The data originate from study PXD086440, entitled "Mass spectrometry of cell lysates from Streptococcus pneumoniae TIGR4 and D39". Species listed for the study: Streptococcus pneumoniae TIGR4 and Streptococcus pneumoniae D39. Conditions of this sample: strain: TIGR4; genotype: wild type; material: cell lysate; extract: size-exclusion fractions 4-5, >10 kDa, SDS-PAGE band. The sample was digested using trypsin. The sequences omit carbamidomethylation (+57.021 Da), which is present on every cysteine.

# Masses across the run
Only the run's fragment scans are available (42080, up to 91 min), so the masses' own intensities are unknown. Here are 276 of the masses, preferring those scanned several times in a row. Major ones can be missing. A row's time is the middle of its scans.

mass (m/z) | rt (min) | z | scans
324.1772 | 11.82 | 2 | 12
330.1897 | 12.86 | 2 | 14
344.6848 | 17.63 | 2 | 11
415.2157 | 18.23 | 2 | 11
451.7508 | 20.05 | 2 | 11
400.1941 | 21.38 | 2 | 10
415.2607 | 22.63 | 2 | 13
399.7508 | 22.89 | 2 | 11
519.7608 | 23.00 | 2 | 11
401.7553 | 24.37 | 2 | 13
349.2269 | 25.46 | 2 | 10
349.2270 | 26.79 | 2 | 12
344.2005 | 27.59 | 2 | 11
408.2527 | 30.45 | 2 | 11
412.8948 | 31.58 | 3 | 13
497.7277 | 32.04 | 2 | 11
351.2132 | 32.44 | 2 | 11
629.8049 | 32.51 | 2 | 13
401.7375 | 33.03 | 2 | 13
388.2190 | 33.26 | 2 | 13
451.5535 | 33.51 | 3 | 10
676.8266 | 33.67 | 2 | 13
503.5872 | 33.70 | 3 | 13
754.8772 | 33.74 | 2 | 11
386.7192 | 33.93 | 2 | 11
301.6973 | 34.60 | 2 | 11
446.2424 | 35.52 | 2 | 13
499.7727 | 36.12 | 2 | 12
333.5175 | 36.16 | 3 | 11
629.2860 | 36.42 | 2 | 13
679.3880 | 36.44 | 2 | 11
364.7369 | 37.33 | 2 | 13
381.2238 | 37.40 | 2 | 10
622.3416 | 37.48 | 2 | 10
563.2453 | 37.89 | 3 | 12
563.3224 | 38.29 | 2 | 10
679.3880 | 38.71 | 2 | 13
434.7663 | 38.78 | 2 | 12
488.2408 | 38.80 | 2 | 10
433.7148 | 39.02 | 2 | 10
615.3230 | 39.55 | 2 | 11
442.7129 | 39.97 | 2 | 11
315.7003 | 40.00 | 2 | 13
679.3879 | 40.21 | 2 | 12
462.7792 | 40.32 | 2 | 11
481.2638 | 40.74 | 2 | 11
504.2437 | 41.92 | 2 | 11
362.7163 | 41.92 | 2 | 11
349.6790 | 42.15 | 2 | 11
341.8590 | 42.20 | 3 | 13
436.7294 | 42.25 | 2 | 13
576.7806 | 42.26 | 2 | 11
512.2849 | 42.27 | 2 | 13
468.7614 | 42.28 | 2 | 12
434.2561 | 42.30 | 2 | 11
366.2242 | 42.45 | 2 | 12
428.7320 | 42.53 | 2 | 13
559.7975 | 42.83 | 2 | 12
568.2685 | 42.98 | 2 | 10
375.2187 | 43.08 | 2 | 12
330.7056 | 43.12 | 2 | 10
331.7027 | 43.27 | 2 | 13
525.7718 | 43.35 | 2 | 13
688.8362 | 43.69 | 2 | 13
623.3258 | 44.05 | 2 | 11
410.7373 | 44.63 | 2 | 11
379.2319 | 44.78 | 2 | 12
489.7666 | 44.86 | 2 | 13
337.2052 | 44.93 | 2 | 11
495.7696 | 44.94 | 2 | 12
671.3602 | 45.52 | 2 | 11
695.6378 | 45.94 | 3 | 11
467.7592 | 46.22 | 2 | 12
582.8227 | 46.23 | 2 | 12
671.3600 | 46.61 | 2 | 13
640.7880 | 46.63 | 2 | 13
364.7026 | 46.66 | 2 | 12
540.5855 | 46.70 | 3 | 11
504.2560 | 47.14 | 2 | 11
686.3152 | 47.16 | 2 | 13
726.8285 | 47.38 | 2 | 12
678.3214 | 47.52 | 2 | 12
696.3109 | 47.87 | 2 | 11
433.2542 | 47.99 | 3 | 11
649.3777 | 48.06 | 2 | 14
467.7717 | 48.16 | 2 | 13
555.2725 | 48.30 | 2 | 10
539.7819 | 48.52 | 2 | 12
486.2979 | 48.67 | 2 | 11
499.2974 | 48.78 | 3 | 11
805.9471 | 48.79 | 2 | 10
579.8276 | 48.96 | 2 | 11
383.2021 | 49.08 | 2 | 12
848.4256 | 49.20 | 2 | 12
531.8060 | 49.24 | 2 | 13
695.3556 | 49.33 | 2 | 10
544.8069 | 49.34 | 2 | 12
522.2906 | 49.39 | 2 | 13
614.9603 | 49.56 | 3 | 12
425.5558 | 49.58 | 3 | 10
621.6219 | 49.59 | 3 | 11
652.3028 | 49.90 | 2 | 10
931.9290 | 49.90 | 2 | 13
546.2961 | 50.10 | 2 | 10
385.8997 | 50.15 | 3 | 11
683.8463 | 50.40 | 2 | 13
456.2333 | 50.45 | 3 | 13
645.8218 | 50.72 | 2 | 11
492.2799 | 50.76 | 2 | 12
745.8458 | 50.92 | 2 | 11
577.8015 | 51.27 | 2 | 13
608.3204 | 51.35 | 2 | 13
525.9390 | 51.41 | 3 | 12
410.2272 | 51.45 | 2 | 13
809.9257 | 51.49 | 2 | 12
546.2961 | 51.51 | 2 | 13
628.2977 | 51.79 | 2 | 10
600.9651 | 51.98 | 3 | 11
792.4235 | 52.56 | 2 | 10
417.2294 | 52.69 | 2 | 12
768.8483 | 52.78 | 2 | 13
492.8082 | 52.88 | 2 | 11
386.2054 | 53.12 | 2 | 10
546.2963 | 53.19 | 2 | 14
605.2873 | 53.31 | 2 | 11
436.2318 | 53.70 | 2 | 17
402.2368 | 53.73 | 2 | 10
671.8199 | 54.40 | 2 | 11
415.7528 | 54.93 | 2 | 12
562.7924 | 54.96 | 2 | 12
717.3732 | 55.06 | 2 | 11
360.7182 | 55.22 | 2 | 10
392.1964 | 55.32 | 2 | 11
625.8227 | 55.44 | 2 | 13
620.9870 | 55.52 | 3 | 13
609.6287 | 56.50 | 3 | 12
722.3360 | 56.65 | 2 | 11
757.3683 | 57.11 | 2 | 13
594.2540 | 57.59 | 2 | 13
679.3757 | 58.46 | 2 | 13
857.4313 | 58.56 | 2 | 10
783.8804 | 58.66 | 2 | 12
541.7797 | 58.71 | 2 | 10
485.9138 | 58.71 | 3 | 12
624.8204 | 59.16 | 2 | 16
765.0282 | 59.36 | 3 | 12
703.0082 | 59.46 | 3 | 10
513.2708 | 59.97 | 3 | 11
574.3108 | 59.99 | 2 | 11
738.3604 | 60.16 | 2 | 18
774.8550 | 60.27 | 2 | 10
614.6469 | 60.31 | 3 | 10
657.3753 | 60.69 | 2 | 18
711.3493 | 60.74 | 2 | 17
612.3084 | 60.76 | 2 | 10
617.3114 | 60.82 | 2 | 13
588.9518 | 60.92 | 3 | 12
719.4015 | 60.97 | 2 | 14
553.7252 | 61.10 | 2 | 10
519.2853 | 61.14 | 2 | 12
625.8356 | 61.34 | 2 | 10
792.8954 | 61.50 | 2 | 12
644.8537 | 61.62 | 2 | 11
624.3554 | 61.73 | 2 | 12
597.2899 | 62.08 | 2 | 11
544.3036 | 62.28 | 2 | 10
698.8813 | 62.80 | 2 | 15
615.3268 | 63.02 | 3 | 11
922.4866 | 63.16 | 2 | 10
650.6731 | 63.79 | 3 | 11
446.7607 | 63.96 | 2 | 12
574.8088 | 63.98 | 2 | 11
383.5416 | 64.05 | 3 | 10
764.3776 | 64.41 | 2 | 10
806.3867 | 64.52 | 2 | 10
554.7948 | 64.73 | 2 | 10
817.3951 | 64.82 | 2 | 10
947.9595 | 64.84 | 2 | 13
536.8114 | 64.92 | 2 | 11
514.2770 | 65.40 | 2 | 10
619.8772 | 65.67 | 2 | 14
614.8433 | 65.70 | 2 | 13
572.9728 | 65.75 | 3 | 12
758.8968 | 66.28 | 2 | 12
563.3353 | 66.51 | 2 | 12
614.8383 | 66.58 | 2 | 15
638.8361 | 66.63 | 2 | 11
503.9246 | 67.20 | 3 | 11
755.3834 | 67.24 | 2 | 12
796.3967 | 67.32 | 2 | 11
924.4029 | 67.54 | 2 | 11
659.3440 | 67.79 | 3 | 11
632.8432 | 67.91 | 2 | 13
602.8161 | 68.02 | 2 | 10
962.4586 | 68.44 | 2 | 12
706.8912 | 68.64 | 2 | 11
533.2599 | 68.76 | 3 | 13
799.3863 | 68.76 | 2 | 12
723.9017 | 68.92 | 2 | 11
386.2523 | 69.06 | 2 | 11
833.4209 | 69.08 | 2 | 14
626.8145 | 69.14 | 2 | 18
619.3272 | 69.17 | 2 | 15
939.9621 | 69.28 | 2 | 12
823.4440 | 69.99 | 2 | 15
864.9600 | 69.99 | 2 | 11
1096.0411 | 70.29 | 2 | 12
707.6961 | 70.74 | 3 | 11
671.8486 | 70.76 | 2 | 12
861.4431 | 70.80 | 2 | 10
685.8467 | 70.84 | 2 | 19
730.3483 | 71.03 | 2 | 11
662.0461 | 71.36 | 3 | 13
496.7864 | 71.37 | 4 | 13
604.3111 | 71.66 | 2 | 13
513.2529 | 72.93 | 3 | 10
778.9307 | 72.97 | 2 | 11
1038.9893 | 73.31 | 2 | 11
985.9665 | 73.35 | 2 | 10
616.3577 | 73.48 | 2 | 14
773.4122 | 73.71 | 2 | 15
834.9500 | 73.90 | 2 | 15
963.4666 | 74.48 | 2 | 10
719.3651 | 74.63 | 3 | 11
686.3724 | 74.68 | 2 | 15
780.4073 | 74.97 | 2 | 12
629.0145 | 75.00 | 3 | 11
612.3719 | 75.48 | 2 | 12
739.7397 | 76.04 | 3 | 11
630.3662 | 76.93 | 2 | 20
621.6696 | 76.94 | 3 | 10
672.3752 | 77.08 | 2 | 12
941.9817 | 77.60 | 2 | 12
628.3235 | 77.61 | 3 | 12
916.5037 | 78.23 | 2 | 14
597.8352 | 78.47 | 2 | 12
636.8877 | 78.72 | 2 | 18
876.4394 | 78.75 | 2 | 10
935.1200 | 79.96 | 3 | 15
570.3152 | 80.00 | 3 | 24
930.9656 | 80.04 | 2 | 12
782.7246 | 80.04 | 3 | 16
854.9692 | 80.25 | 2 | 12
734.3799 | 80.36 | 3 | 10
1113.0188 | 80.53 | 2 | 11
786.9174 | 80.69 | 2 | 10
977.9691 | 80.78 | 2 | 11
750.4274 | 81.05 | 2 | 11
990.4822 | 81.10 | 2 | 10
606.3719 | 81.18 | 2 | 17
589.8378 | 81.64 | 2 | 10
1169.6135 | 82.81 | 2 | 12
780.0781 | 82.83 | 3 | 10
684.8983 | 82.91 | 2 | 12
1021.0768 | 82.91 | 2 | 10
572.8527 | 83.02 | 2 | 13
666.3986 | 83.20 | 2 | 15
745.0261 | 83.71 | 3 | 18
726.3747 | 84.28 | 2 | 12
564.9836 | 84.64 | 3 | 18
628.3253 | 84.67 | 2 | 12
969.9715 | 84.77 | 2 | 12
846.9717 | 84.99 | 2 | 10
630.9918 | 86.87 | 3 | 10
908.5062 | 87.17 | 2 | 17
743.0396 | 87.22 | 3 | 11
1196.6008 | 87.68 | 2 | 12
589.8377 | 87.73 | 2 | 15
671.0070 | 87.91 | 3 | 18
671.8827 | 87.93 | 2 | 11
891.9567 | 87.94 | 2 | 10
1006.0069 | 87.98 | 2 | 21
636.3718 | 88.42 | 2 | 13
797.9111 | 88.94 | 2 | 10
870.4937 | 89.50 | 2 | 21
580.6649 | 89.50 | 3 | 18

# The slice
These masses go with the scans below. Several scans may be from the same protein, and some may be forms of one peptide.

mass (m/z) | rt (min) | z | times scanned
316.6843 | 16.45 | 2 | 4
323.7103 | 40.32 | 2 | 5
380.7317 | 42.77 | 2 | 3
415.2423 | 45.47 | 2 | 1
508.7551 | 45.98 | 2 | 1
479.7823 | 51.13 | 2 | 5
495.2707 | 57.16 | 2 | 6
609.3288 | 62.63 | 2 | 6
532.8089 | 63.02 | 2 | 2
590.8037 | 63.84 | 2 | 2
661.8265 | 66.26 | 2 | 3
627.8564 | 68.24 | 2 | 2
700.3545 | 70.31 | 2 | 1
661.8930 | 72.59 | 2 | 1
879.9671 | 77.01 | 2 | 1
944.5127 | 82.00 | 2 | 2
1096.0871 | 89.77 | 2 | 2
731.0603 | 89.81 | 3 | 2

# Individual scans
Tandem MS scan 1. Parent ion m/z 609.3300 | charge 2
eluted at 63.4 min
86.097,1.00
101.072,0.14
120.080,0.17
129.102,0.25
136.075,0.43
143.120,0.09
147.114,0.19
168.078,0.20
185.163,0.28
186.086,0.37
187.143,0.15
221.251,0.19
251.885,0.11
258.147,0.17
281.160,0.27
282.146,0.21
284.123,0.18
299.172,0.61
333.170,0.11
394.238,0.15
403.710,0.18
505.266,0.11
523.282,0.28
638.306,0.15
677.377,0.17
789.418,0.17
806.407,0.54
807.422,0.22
What each peak is: 147.114 = y1, 523.282 = y4, 638.306 = y5, 806.407 = y7, 403.710 = y7^2, 186.086 = b2, 299.172 = b3, 129.102 = y1-18, 258.147 = y2-17, 168.078 = b2-18, 281.160 = b3-18, 282.146 = b3-17, 394.238 = b4-18, 101.072 = a1, 284.123 = int. PAD, 86.097 = L/I immonium, 120.080 = F immonium
Putative peptide: QGILPADFTQK
Reliability: 0.99
From: ATP-dependent RecD2 DNA helicase (recD2, A0A0H2ZMS3)

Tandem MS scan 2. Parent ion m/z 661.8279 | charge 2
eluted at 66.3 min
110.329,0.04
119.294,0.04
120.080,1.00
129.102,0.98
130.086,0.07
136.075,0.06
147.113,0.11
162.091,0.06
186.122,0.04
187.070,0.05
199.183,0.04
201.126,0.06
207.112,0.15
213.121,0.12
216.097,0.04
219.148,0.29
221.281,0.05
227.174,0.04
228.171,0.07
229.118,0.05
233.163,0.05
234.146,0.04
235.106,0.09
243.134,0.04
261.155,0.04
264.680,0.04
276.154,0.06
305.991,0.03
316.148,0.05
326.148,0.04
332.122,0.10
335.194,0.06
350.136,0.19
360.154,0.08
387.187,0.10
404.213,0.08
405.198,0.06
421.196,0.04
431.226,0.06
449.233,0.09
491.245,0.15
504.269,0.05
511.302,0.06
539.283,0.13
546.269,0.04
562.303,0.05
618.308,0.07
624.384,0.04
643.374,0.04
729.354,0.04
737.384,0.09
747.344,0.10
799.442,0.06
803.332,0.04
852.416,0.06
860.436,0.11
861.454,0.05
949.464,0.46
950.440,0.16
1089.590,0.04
What each peak is: 147.113 = y1, 276.154 = y2, 405.198 = y3, 504.269 = y4, 618.308 = y5, 747.344 = y6, 860.436 = y7, 235.106 = b2, 350.136 = b3, 129.102 = y1-18, 130.086 = y1-17, 387.187 = y3-18, 729.354 = y6-18, 332.122 = b3-18, 207.112 = a2, 316.148 = int. SDL, 120.080 = F immonium
Putative peptide: FSDLLENVEEK
Reliability: 0.99
From: ATP-dependent RecD2 DNA helicase (recD2, A0A0H2ZMS3)

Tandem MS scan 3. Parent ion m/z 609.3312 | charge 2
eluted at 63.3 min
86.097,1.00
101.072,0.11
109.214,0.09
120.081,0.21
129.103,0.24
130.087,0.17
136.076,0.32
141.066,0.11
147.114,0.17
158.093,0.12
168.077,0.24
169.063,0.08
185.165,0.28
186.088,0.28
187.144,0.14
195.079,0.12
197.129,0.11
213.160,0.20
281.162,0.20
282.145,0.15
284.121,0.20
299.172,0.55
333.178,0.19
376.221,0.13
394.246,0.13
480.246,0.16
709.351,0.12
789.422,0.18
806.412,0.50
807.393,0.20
Same precursor as scan 1 and at about the same time. Recurring here: that scan's b2, b3, y1 and y7.
What each peak is: 147.114 = y1, 376.221 = y3, 709.351 = y6, 806.412 = y7, 186.088 = b2, 299.172 = b3, 129.103 = y1-18, 130.087 = y1-17, 168.077 = b2-18, 169.063 = b2-17, 281.162 = b3-18, 282.145 = b3-17, 394.246 = b4-18, 101.072 = a1, 158.093 = a2, 86.097 = L/I immonium, 120.081 = F immonium
Putative peptide: QGILPADFTQK
Reliability: 0.99
From: ATP-dependent RecD2 DNA helicase (recD2, A0A0H2ZMS3)

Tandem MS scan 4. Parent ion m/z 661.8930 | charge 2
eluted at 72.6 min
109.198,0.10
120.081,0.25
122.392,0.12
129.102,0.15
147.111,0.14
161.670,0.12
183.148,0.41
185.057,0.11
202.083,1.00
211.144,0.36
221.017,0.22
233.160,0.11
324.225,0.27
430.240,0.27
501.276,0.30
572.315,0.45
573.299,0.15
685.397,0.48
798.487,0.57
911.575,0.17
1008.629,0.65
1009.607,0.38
What each peak is: 430.240 = y4, 501.276 = y5, 572.315 = y6, 685.397 = y7, 798.487 = y8, 911.575 = y9, 1008.629 = y10, 202.083 = b2, 185.057 = b2-17, 183.148 = int. LP-28, 211.144 = int. LP
Putative peptide: SNLPILLAAPTGR
Reliability: 0.99
From: ATP-dependent RecD2 DNA helicase (recD2, A0A0H2ZMS3)

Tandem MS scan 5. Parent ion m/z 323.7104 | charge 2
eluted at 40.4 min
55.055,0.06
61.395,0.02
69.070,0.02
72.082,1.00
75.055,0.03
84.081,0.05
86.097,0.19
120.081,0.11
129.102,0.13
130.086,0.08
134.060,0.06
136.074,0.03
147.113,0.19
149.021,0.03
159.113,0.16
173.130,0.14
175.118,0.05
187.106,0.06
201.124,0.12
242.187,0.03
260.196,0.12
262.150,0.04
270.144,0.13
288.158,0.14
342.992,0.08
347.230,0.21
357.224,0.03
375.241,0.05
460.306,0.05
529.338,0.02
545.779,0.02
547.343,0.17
What each peak is: no assignments
Putative peptide: not identified

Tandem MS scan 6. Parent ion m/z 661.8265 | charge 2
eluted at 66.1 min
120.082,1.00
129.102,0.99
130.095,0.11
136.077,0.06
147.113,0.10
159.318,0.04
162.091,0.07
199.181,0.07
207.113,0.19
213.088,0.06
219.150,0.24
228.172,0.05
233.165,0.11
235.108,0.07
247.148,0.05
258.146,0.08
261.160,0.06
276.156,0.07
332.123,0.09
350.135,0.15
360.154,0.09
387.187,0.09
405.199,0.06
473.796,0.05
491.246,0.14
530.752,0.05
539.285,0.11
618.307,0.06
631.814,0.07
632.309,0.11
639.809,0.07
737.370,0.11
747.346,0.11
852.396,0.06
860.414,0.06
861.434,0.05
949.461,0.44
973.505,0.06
The same precursor as scan 2 and at about the same time. Shared peaks include that scan's b2, b3, y1, y2, y3, y5 and y6.
What each peak is: 147.113 = y1, 276.156 = y2, 405.199 = y3, 618.307 = y5, 747.346 = y6, 235.108 = b2, 350.135 = b3, 129.102 = y1-18, 258.146 = y2-18, 387.187 = y3-18, 332.123 = b3-18, 207.113 = a2, 120.082 = F immonium
Putative peptide: FSDLLENVEEK
Reliability: 0.99
From: ATP-dependent RecD2 DNA helicase (recD2, A0A0H2ZMS3)

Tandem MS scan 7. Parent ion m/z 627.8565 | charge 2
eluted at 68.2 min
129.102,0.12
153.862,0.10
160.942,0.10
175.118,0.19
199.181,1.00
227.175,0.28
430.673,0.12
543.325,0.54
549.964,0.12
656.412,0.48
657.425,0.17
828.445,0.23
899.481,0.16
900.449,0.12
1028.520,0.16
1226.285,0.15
What each peak is: 175.118 = y1, 543.325 = y5, 656.412 = y6, 828.445 = y8, 899.481 = y9, 1028.520 = y10, 227.175 = b2, 199.181 = a2
Putative peptide: LIEAGDLPSLAR
Reliability: 0.99
From: Replication-associated recombination protein A (SPD_1580, A0A0H2ZP67)

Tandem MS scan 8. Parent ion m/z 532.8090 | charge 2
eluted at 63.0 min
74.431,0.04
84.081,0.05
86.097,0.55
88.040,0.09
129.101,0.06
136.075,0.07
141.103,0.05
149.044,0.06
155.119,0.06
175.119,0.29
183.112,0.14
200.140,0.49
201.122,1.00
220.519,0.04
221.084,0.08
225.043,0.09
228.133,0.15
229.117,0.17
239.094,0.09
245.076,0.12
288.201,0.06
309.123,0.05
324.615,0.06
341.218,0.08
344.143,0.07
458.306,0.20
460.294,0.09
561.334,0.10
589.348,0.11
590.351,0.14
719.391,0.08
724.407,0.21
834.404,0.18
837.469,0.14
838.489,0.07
What each peak is: 175.119 = y1, 460.294 = y4, 561.334 = y5, 724.407 = y6, 837.469 = y7, 228.133 = b2, 341.218 = b3, 200.140 = a2, 86.097 = L/I immonium, 136.075 = Y immonium
Putative peptide: NLIYTAITR
Reliability: 0.99
From: ATP-dependent RecD2 DNA helicase (recD2, A0A0H2ZMS3)

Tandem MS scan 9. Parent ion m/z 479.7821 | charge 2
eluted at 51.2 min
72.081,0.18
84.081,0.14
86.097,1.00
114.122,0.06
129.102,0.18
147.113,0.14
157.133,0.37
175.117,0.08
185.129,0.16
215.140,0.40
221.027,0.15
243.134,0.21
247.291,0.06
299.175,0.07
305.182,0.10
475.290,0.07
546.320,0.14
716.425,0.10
What each peak is: 147.113 = y1, 305.182 = y3, 475.290 = y5, 546.320 = y6, 716.425 = y8, 243.134 = b2, 129.102 = y1-18, 215.140 = a2, 157.133 = int. IA-28, 185.129 = int. IA, 84.081 = K-17 immonium, 86.097 = L/I immonium
Putative peptide: LEGIAGLSAK
Reliability: 0.99
From: ATP-dependent RecD2 DNA helicase (recD2, A0A0H2ZMS3)

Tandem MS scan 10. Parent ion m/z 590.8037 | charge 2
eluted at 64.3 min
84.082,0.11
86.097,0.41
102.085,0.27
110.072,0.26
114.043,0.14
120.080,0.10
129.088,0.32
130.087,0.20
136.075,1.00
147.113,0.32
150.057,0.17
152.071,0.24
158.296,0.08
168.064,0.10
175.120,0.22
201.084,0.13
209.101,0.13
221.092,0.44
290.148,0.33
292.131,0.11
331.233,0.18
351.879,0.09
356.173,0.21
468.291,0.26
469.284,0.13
What each peak is: no assignments
Putative peptide: unassigned

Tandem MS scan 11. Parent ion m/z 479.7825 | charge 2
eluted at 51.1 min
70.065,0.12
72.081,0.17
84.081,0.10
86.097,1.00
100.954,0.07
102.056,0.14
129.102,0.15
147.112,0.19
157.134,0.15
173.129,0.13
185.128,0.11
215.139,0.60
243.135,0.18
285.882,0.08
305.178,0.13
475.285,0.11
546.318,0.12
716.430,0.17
The same precursor as scan 9 and at about the same time. Shared peaks include that scan's b2, y1, y3, y5, y6 and y8.
What each peak is: 147.112 = y1, 305.178 = y3, 475.285 = y5, 546.318 = y6, 716.430 = y8, 243.135 = b2, 129.102 = y1-18, 215.139 = a2, 157.134 = int. IA-28, 185.128 = int. IA, 84.081 = K-17 immonium, 86.097 = L/I immonium, 102.056 = E immonium
Putative peptide: LEGIAGLSAK
Reliability: 0.99
From: ATP-dependent RecD2 DNA helicase (recD2, A0A0H2ZMS3)

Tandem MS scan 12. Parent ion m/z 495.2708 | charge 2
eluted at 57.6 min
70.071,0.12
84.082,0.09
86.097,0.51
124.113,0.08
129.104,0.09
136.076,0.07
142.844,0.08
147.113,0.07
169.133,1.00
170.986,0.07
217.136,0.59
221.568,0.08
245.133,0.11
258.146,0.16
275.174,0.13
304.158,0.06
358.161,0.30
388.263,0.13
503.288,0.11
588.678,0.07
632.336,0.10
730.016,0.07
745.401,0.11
What each peak is: 147.113 = y1, 275.174 = y2, 388.263 = y3, 503.288 = y4, 632.336 = y5, 745.401 = y6, 245.133 = b2, 129.104 = y1-18, 258.146 = y2-17, 217.136 = a2, 358.161 = int. IED, 84.082 = K-17 immonium, 86.097 = L/I immonium
Putative peptide: LMIEDIQK
Reliability: 0.99
From: Iron-compound ABC transporter, iron-compound-binding protein (SP_1872, A0A0H2URK5)

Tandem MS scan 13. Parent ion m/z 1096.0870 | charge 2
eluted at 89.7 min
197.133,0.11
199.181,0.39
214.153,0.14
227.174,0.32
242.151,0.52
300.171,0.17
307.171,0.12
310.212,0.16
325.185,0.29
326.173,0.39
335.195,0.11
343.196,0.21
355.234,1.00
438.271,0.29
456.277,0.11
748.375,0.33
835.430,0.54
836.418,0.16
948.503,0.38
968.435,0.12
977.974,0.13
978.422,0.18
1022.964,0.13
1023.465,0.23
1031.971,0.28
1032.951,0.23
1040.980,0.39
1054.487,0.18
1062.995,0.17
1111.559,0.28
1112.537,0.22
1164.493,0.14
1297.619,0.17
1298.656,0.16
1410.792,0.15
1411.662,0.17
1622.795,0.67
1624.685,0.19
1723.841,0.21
What each peak is: 335.195 = y3, 748.375 = y8, 835.430 = y9, 948.503 = y10, 1111.559 = y11, 1297.619 = y12, 1622.795 = y15, 1723.841 = y16, 227.174 = b2, 355.234 = b3, 199.181 = a2, 214.153 = int. IQ-28, 242.151 = int. IQ, 300.171 = int. LW, 325.185 = int. QLT-18, 343.196 = int. QLT, 456.277 = int. IQLT
Putative peptide: IIQLTPDLWYLSGGGLESTK
Reliability: 0.99
From: Iron-compound ABC transporter, iron-compound-binding protein (SP_1872, A0A0H2URK5)

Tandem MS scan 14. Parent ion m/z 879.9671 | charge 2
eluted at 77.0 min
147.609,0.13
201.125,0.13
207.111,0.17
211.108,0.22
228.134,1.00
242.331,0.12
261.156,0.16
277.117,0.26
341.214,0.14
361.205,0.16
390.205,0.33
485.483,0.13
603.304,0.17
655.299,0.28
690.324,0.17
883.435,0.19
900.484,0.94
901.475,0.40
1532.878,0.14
What each peak is: 361.205 = y3, 603.304 = y5, 690.324 = y6, 900.484 = y8, 228.134 = b2, 341.214 = b3, 883.435 = y8-17, 211.108 = b2-17, 261.156 = int. IF, 277.117 = int. FE, 655.299 = int. PLSNQD
Putative peptide: VQIFELEPLSNQDVK
Reliability: 0.90
From: Replication-associated recombination protein A (SPD_1580, A0A0H2ZP67)

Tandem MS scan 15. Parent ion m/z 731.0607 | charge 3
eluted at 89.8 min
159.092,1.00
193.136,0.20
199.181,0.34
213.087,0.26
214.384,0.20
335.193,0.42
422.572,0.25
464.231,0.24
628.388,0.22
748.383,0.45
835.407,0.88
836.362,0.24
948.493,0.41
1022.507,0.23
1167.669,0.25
The same neutral mass as scan 13, at another charge and at about the same time. Recurring here: that scan's y3, y8 and y10.
What each peak is: 335.193 = y3, 464.231 = y4, 748.383 = y8, 835.407 = y9, 948.493 = y10, 159.092 = y3-18^2, 199.181 = a2, 213.087 = int. PD
Putative peptide: IIQLTPDLWYLSGGGLESTK
Reliability: 0.90
From: Iron-compound ABC transporter, iron-compound-binding protein (SP_1872, A0A0H2URK5)

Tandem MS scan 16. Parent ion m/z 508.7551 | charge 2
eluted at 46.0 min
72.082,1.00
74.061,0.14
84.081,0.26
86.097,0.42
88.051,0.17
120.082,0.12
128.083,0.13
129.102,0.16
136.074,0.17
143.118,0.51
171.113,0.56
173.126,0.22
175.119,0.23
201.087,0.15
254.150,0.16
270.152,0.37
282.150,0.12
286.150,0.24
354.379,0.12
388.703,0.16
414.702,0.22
What each peak is: no assignments
Putative peptide: unidentified

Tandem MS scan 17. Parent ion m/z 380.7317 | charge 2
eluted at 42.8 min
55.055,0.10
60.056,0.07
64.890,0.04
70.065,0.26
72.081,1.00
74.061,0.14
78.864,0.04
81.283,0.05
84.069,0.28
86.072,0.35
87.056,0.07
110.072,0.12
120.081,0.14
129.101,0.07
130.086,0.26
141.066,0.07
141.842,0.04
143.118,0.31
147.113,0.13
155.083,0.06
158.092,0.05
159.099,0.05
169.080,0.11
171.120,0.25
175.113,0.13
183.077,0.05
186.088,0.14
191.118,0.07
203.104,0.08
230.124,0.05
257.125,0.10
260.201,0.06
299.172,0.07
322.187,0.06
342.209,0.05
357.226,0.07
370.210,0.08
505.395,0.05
What each peak is: no assignments
Putative peptide: not identified

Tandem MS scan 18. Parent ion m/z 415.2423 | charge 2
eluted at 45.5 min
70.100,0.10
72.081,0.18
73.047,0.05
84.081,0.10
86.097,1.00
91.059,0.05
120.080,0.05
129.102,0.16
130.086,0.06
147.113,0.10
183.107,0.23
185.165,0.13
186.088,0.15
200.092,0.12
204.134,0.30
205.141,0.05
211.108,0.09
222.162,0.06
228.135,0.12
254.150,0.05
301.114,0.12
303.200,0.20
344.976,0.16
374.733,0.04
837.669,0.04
What each peak is: 147.113 = y1, 204.134 = y2, 303.200 = y3, 228.135 = b2, 129.102 = y1-18, 130.086 = y1-17, 211.108 = b2-17, 186.088 = int. NA, 301.114 = int. NAD, 72.081 = V immonium, 84.081 = K-17 immonium, 86.097 = L/I immonium
Putative peptide: LNADIVGK
Reliability: 0.75
Other possibilities: something unlisted (confidence 0.25)

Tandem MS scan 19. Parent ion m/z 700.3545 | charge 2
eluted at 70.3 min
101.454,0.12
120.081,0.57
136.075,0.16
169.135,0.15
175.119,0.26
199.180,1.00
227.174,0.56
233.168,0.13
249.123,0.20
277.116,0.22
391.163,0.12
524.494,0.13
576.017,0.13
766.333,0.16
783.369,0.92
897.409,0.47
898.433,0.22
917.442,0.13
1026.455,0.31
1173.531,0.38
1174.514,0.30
What each peak is: 175.119 = y1, 783.369 = y6, 897.409 = y7, 1026.455 = y8, 1173.531 = y9, 227.174 = b2, 766.333 = y6-17, 898.433 = b8-17, 199.180 = a2, 249.123 = int. FE-28, 277.116 = int. FE, 120.081 = F immonium, 136.075 = Y immonium
Putative peptide: IIFENPSNFYR
Reliability: 0.99
From: ATP-dependent RecD2 DNA helicase (recD2, A0A0H2ZMS3)

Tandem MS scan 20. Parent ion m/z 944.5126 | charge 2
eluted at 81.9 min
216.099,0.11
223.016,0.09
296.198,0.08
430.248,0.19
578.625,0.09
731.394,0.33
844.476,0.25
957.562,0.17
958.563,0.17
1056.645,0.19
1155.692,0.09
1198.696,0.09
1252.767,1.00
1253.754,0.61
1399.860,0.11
What each peak is: 731.394 = y7, 844.476 = y8, 957.562 = y9, 1056.645 = y10, 1155.692 = y11, 1252.767 = y12, 216.099 = b2, 958.563 = y9 M+1
Putative peptide: SQGSEFPVVILPITSASR
Reliability: 0.90
From: ATP-dependent RecD2 DNA helicase (recD2, A0A0H2ZMS3)

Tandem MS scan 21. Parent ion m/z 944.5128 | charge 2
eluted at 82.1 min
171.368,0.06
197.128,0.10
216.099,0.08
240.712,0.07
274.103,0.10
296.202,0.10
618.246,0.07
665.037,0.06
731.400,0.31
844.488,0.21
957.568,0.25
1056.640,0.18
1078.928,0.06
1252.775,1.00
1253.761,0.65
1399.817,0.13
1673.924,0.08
The same precursor as scan 20 and at about the same time. Shared peaks include that scan's b2, y7, y8, y9, y10 and y12.
What each peak is: 731.400 = y7, 844.488 = y8, 957.568 = y9, 1056.640 = y10, 1252.775 = y12, 1399.817 = y13, 216.099 = b2, 618.246 = b6-18, 197.128 = int. PV, 274.103 = int. GSE
Putative peptide: SQGSEFPVVILPITSASR
Reliability: 0.90
From: ATP-dependent RecD2 DNA helicase (recD2, A0A0H2ZMS3)

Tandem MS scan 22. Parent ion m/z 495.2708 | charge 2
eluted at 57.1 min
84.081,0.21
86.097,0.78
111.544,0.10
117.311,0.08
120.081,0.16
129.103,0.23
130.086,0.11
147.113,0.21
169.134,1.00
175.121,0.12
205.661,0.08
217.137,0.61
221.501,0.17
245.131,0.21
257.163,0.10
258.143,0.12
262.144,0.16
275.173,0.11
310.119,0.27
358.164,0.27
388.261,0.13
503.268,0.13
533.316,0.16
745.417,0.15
Same precursor as scan 12. Recurring here: scan 12's b2, y1, y2, y3 and y6.
What each peak is: 147.113 = y1, 275.173 = y2, 388.261 = y3, 745.417 = y6, 245.131 = b2, 129.103 = y1-18, 130.086 = y1-17, 257.163 = y2-18, 258.143 = y2-17, 217.137 = a2, 358.164 = int. IED, 84.081 = K-17 immonium, 86.097 = L/I immonium
Putative peptide: LMIEDIQK
Reliability: 0.98
From: Iron-compound ABC transporter, iron-compound-binding protein (SP_1872, A0A0H2URK5)

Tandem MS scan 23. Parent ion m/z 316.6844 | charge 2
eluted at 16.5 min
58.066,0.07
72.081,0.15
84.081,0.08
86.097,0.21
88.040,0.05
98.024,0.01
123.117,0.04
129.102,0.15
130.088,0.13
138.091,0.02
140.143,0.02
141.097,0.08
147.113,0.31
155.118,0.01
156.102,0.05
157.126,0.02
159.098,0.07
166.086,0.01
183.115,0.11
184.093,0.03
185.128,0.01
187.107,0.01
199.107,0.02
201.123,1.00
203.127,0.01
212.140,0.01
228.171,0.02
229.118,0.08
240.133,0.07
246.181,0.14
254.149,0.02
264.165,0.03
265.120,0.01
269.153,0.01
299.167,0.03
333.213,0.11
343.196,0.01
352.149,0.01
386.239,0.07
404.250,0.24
What each peak is: no assignments
Putative peptide: unidentified

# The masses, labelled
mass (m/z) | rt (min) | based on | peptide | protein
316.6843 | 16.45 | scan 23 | no label | -
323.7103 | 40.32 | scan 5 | no label | -
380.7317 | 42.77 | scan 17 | no label | -
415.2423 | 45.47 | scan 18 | LNADIVGK (uncertain) | -
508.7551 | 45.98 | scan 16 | no label | -
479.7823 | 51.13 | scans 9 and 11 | LEGIAGLSAK | recD2
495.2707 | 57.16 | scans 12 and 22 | LMIEDIQK | Iron-compound ABC transporter, iron-compound-binding protein (A0A0H2URK5)
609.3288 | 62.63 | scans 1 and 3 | QGILPADFTQK | recD2
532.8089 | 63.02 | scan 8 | NLIYTAITR | recD2
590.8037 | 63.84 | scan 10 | no label | -
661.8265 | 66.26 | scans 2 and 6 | FSDLLENVEEK | recD2
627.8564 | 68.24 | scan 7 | LIEAGDLPSLAR | Replication-associated recombination protein A (A0A0H2ZP67)
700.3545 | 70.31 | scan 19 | IIFENPSNFYR | recD2
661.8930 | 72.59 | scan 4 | SNLPILLAAPTGR | recD2
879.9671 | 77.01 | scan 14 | VQIFELEPLSNQDVK | Replication-associated recombination protein A (A0A0H2ZP67)
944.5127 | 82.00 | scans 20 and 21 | SQGSEFPVVILPITSASR | recD2
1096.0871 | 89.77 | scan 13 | IIQLTPDLWYLSGGGLESTK | Iron-compound ABC transporter, iron-compound-binding protein (A0A0H2URK5)
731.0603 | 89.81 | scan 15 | IIQLTPDLWYLSGGGLESTK | Iron-compound ABC transporter, iron-compound-binding protein (A0A0H2URK5)

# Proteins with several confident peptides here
- Scans 1, 2, 3, 4, 6, 8, 9, 11, 19, 20 and 21: 7 peptides of ATP-dependent RecD2 DNA helicase (recD2, A0A0H2ZMS3). These scans cover residues 12-22, 126-135, 382-394, 513-523, 670-687, 693-701 and 734-744 of its 788 residues.
- Scans 7 and 14: 2 peptides of Replication-associated recombination protein A (SPD_1580, A0A0H2ZP67). These scans cover residues 142-156 and 265-276 of its 423 residues.
- Scans 12, 13, 15 and 22: 2 peptides of Iron-compound ABC transporter, iron-compound-binding protein (SP_1872, A0A0H2URK5). These scans cover residues 291-318 of its 321 residues.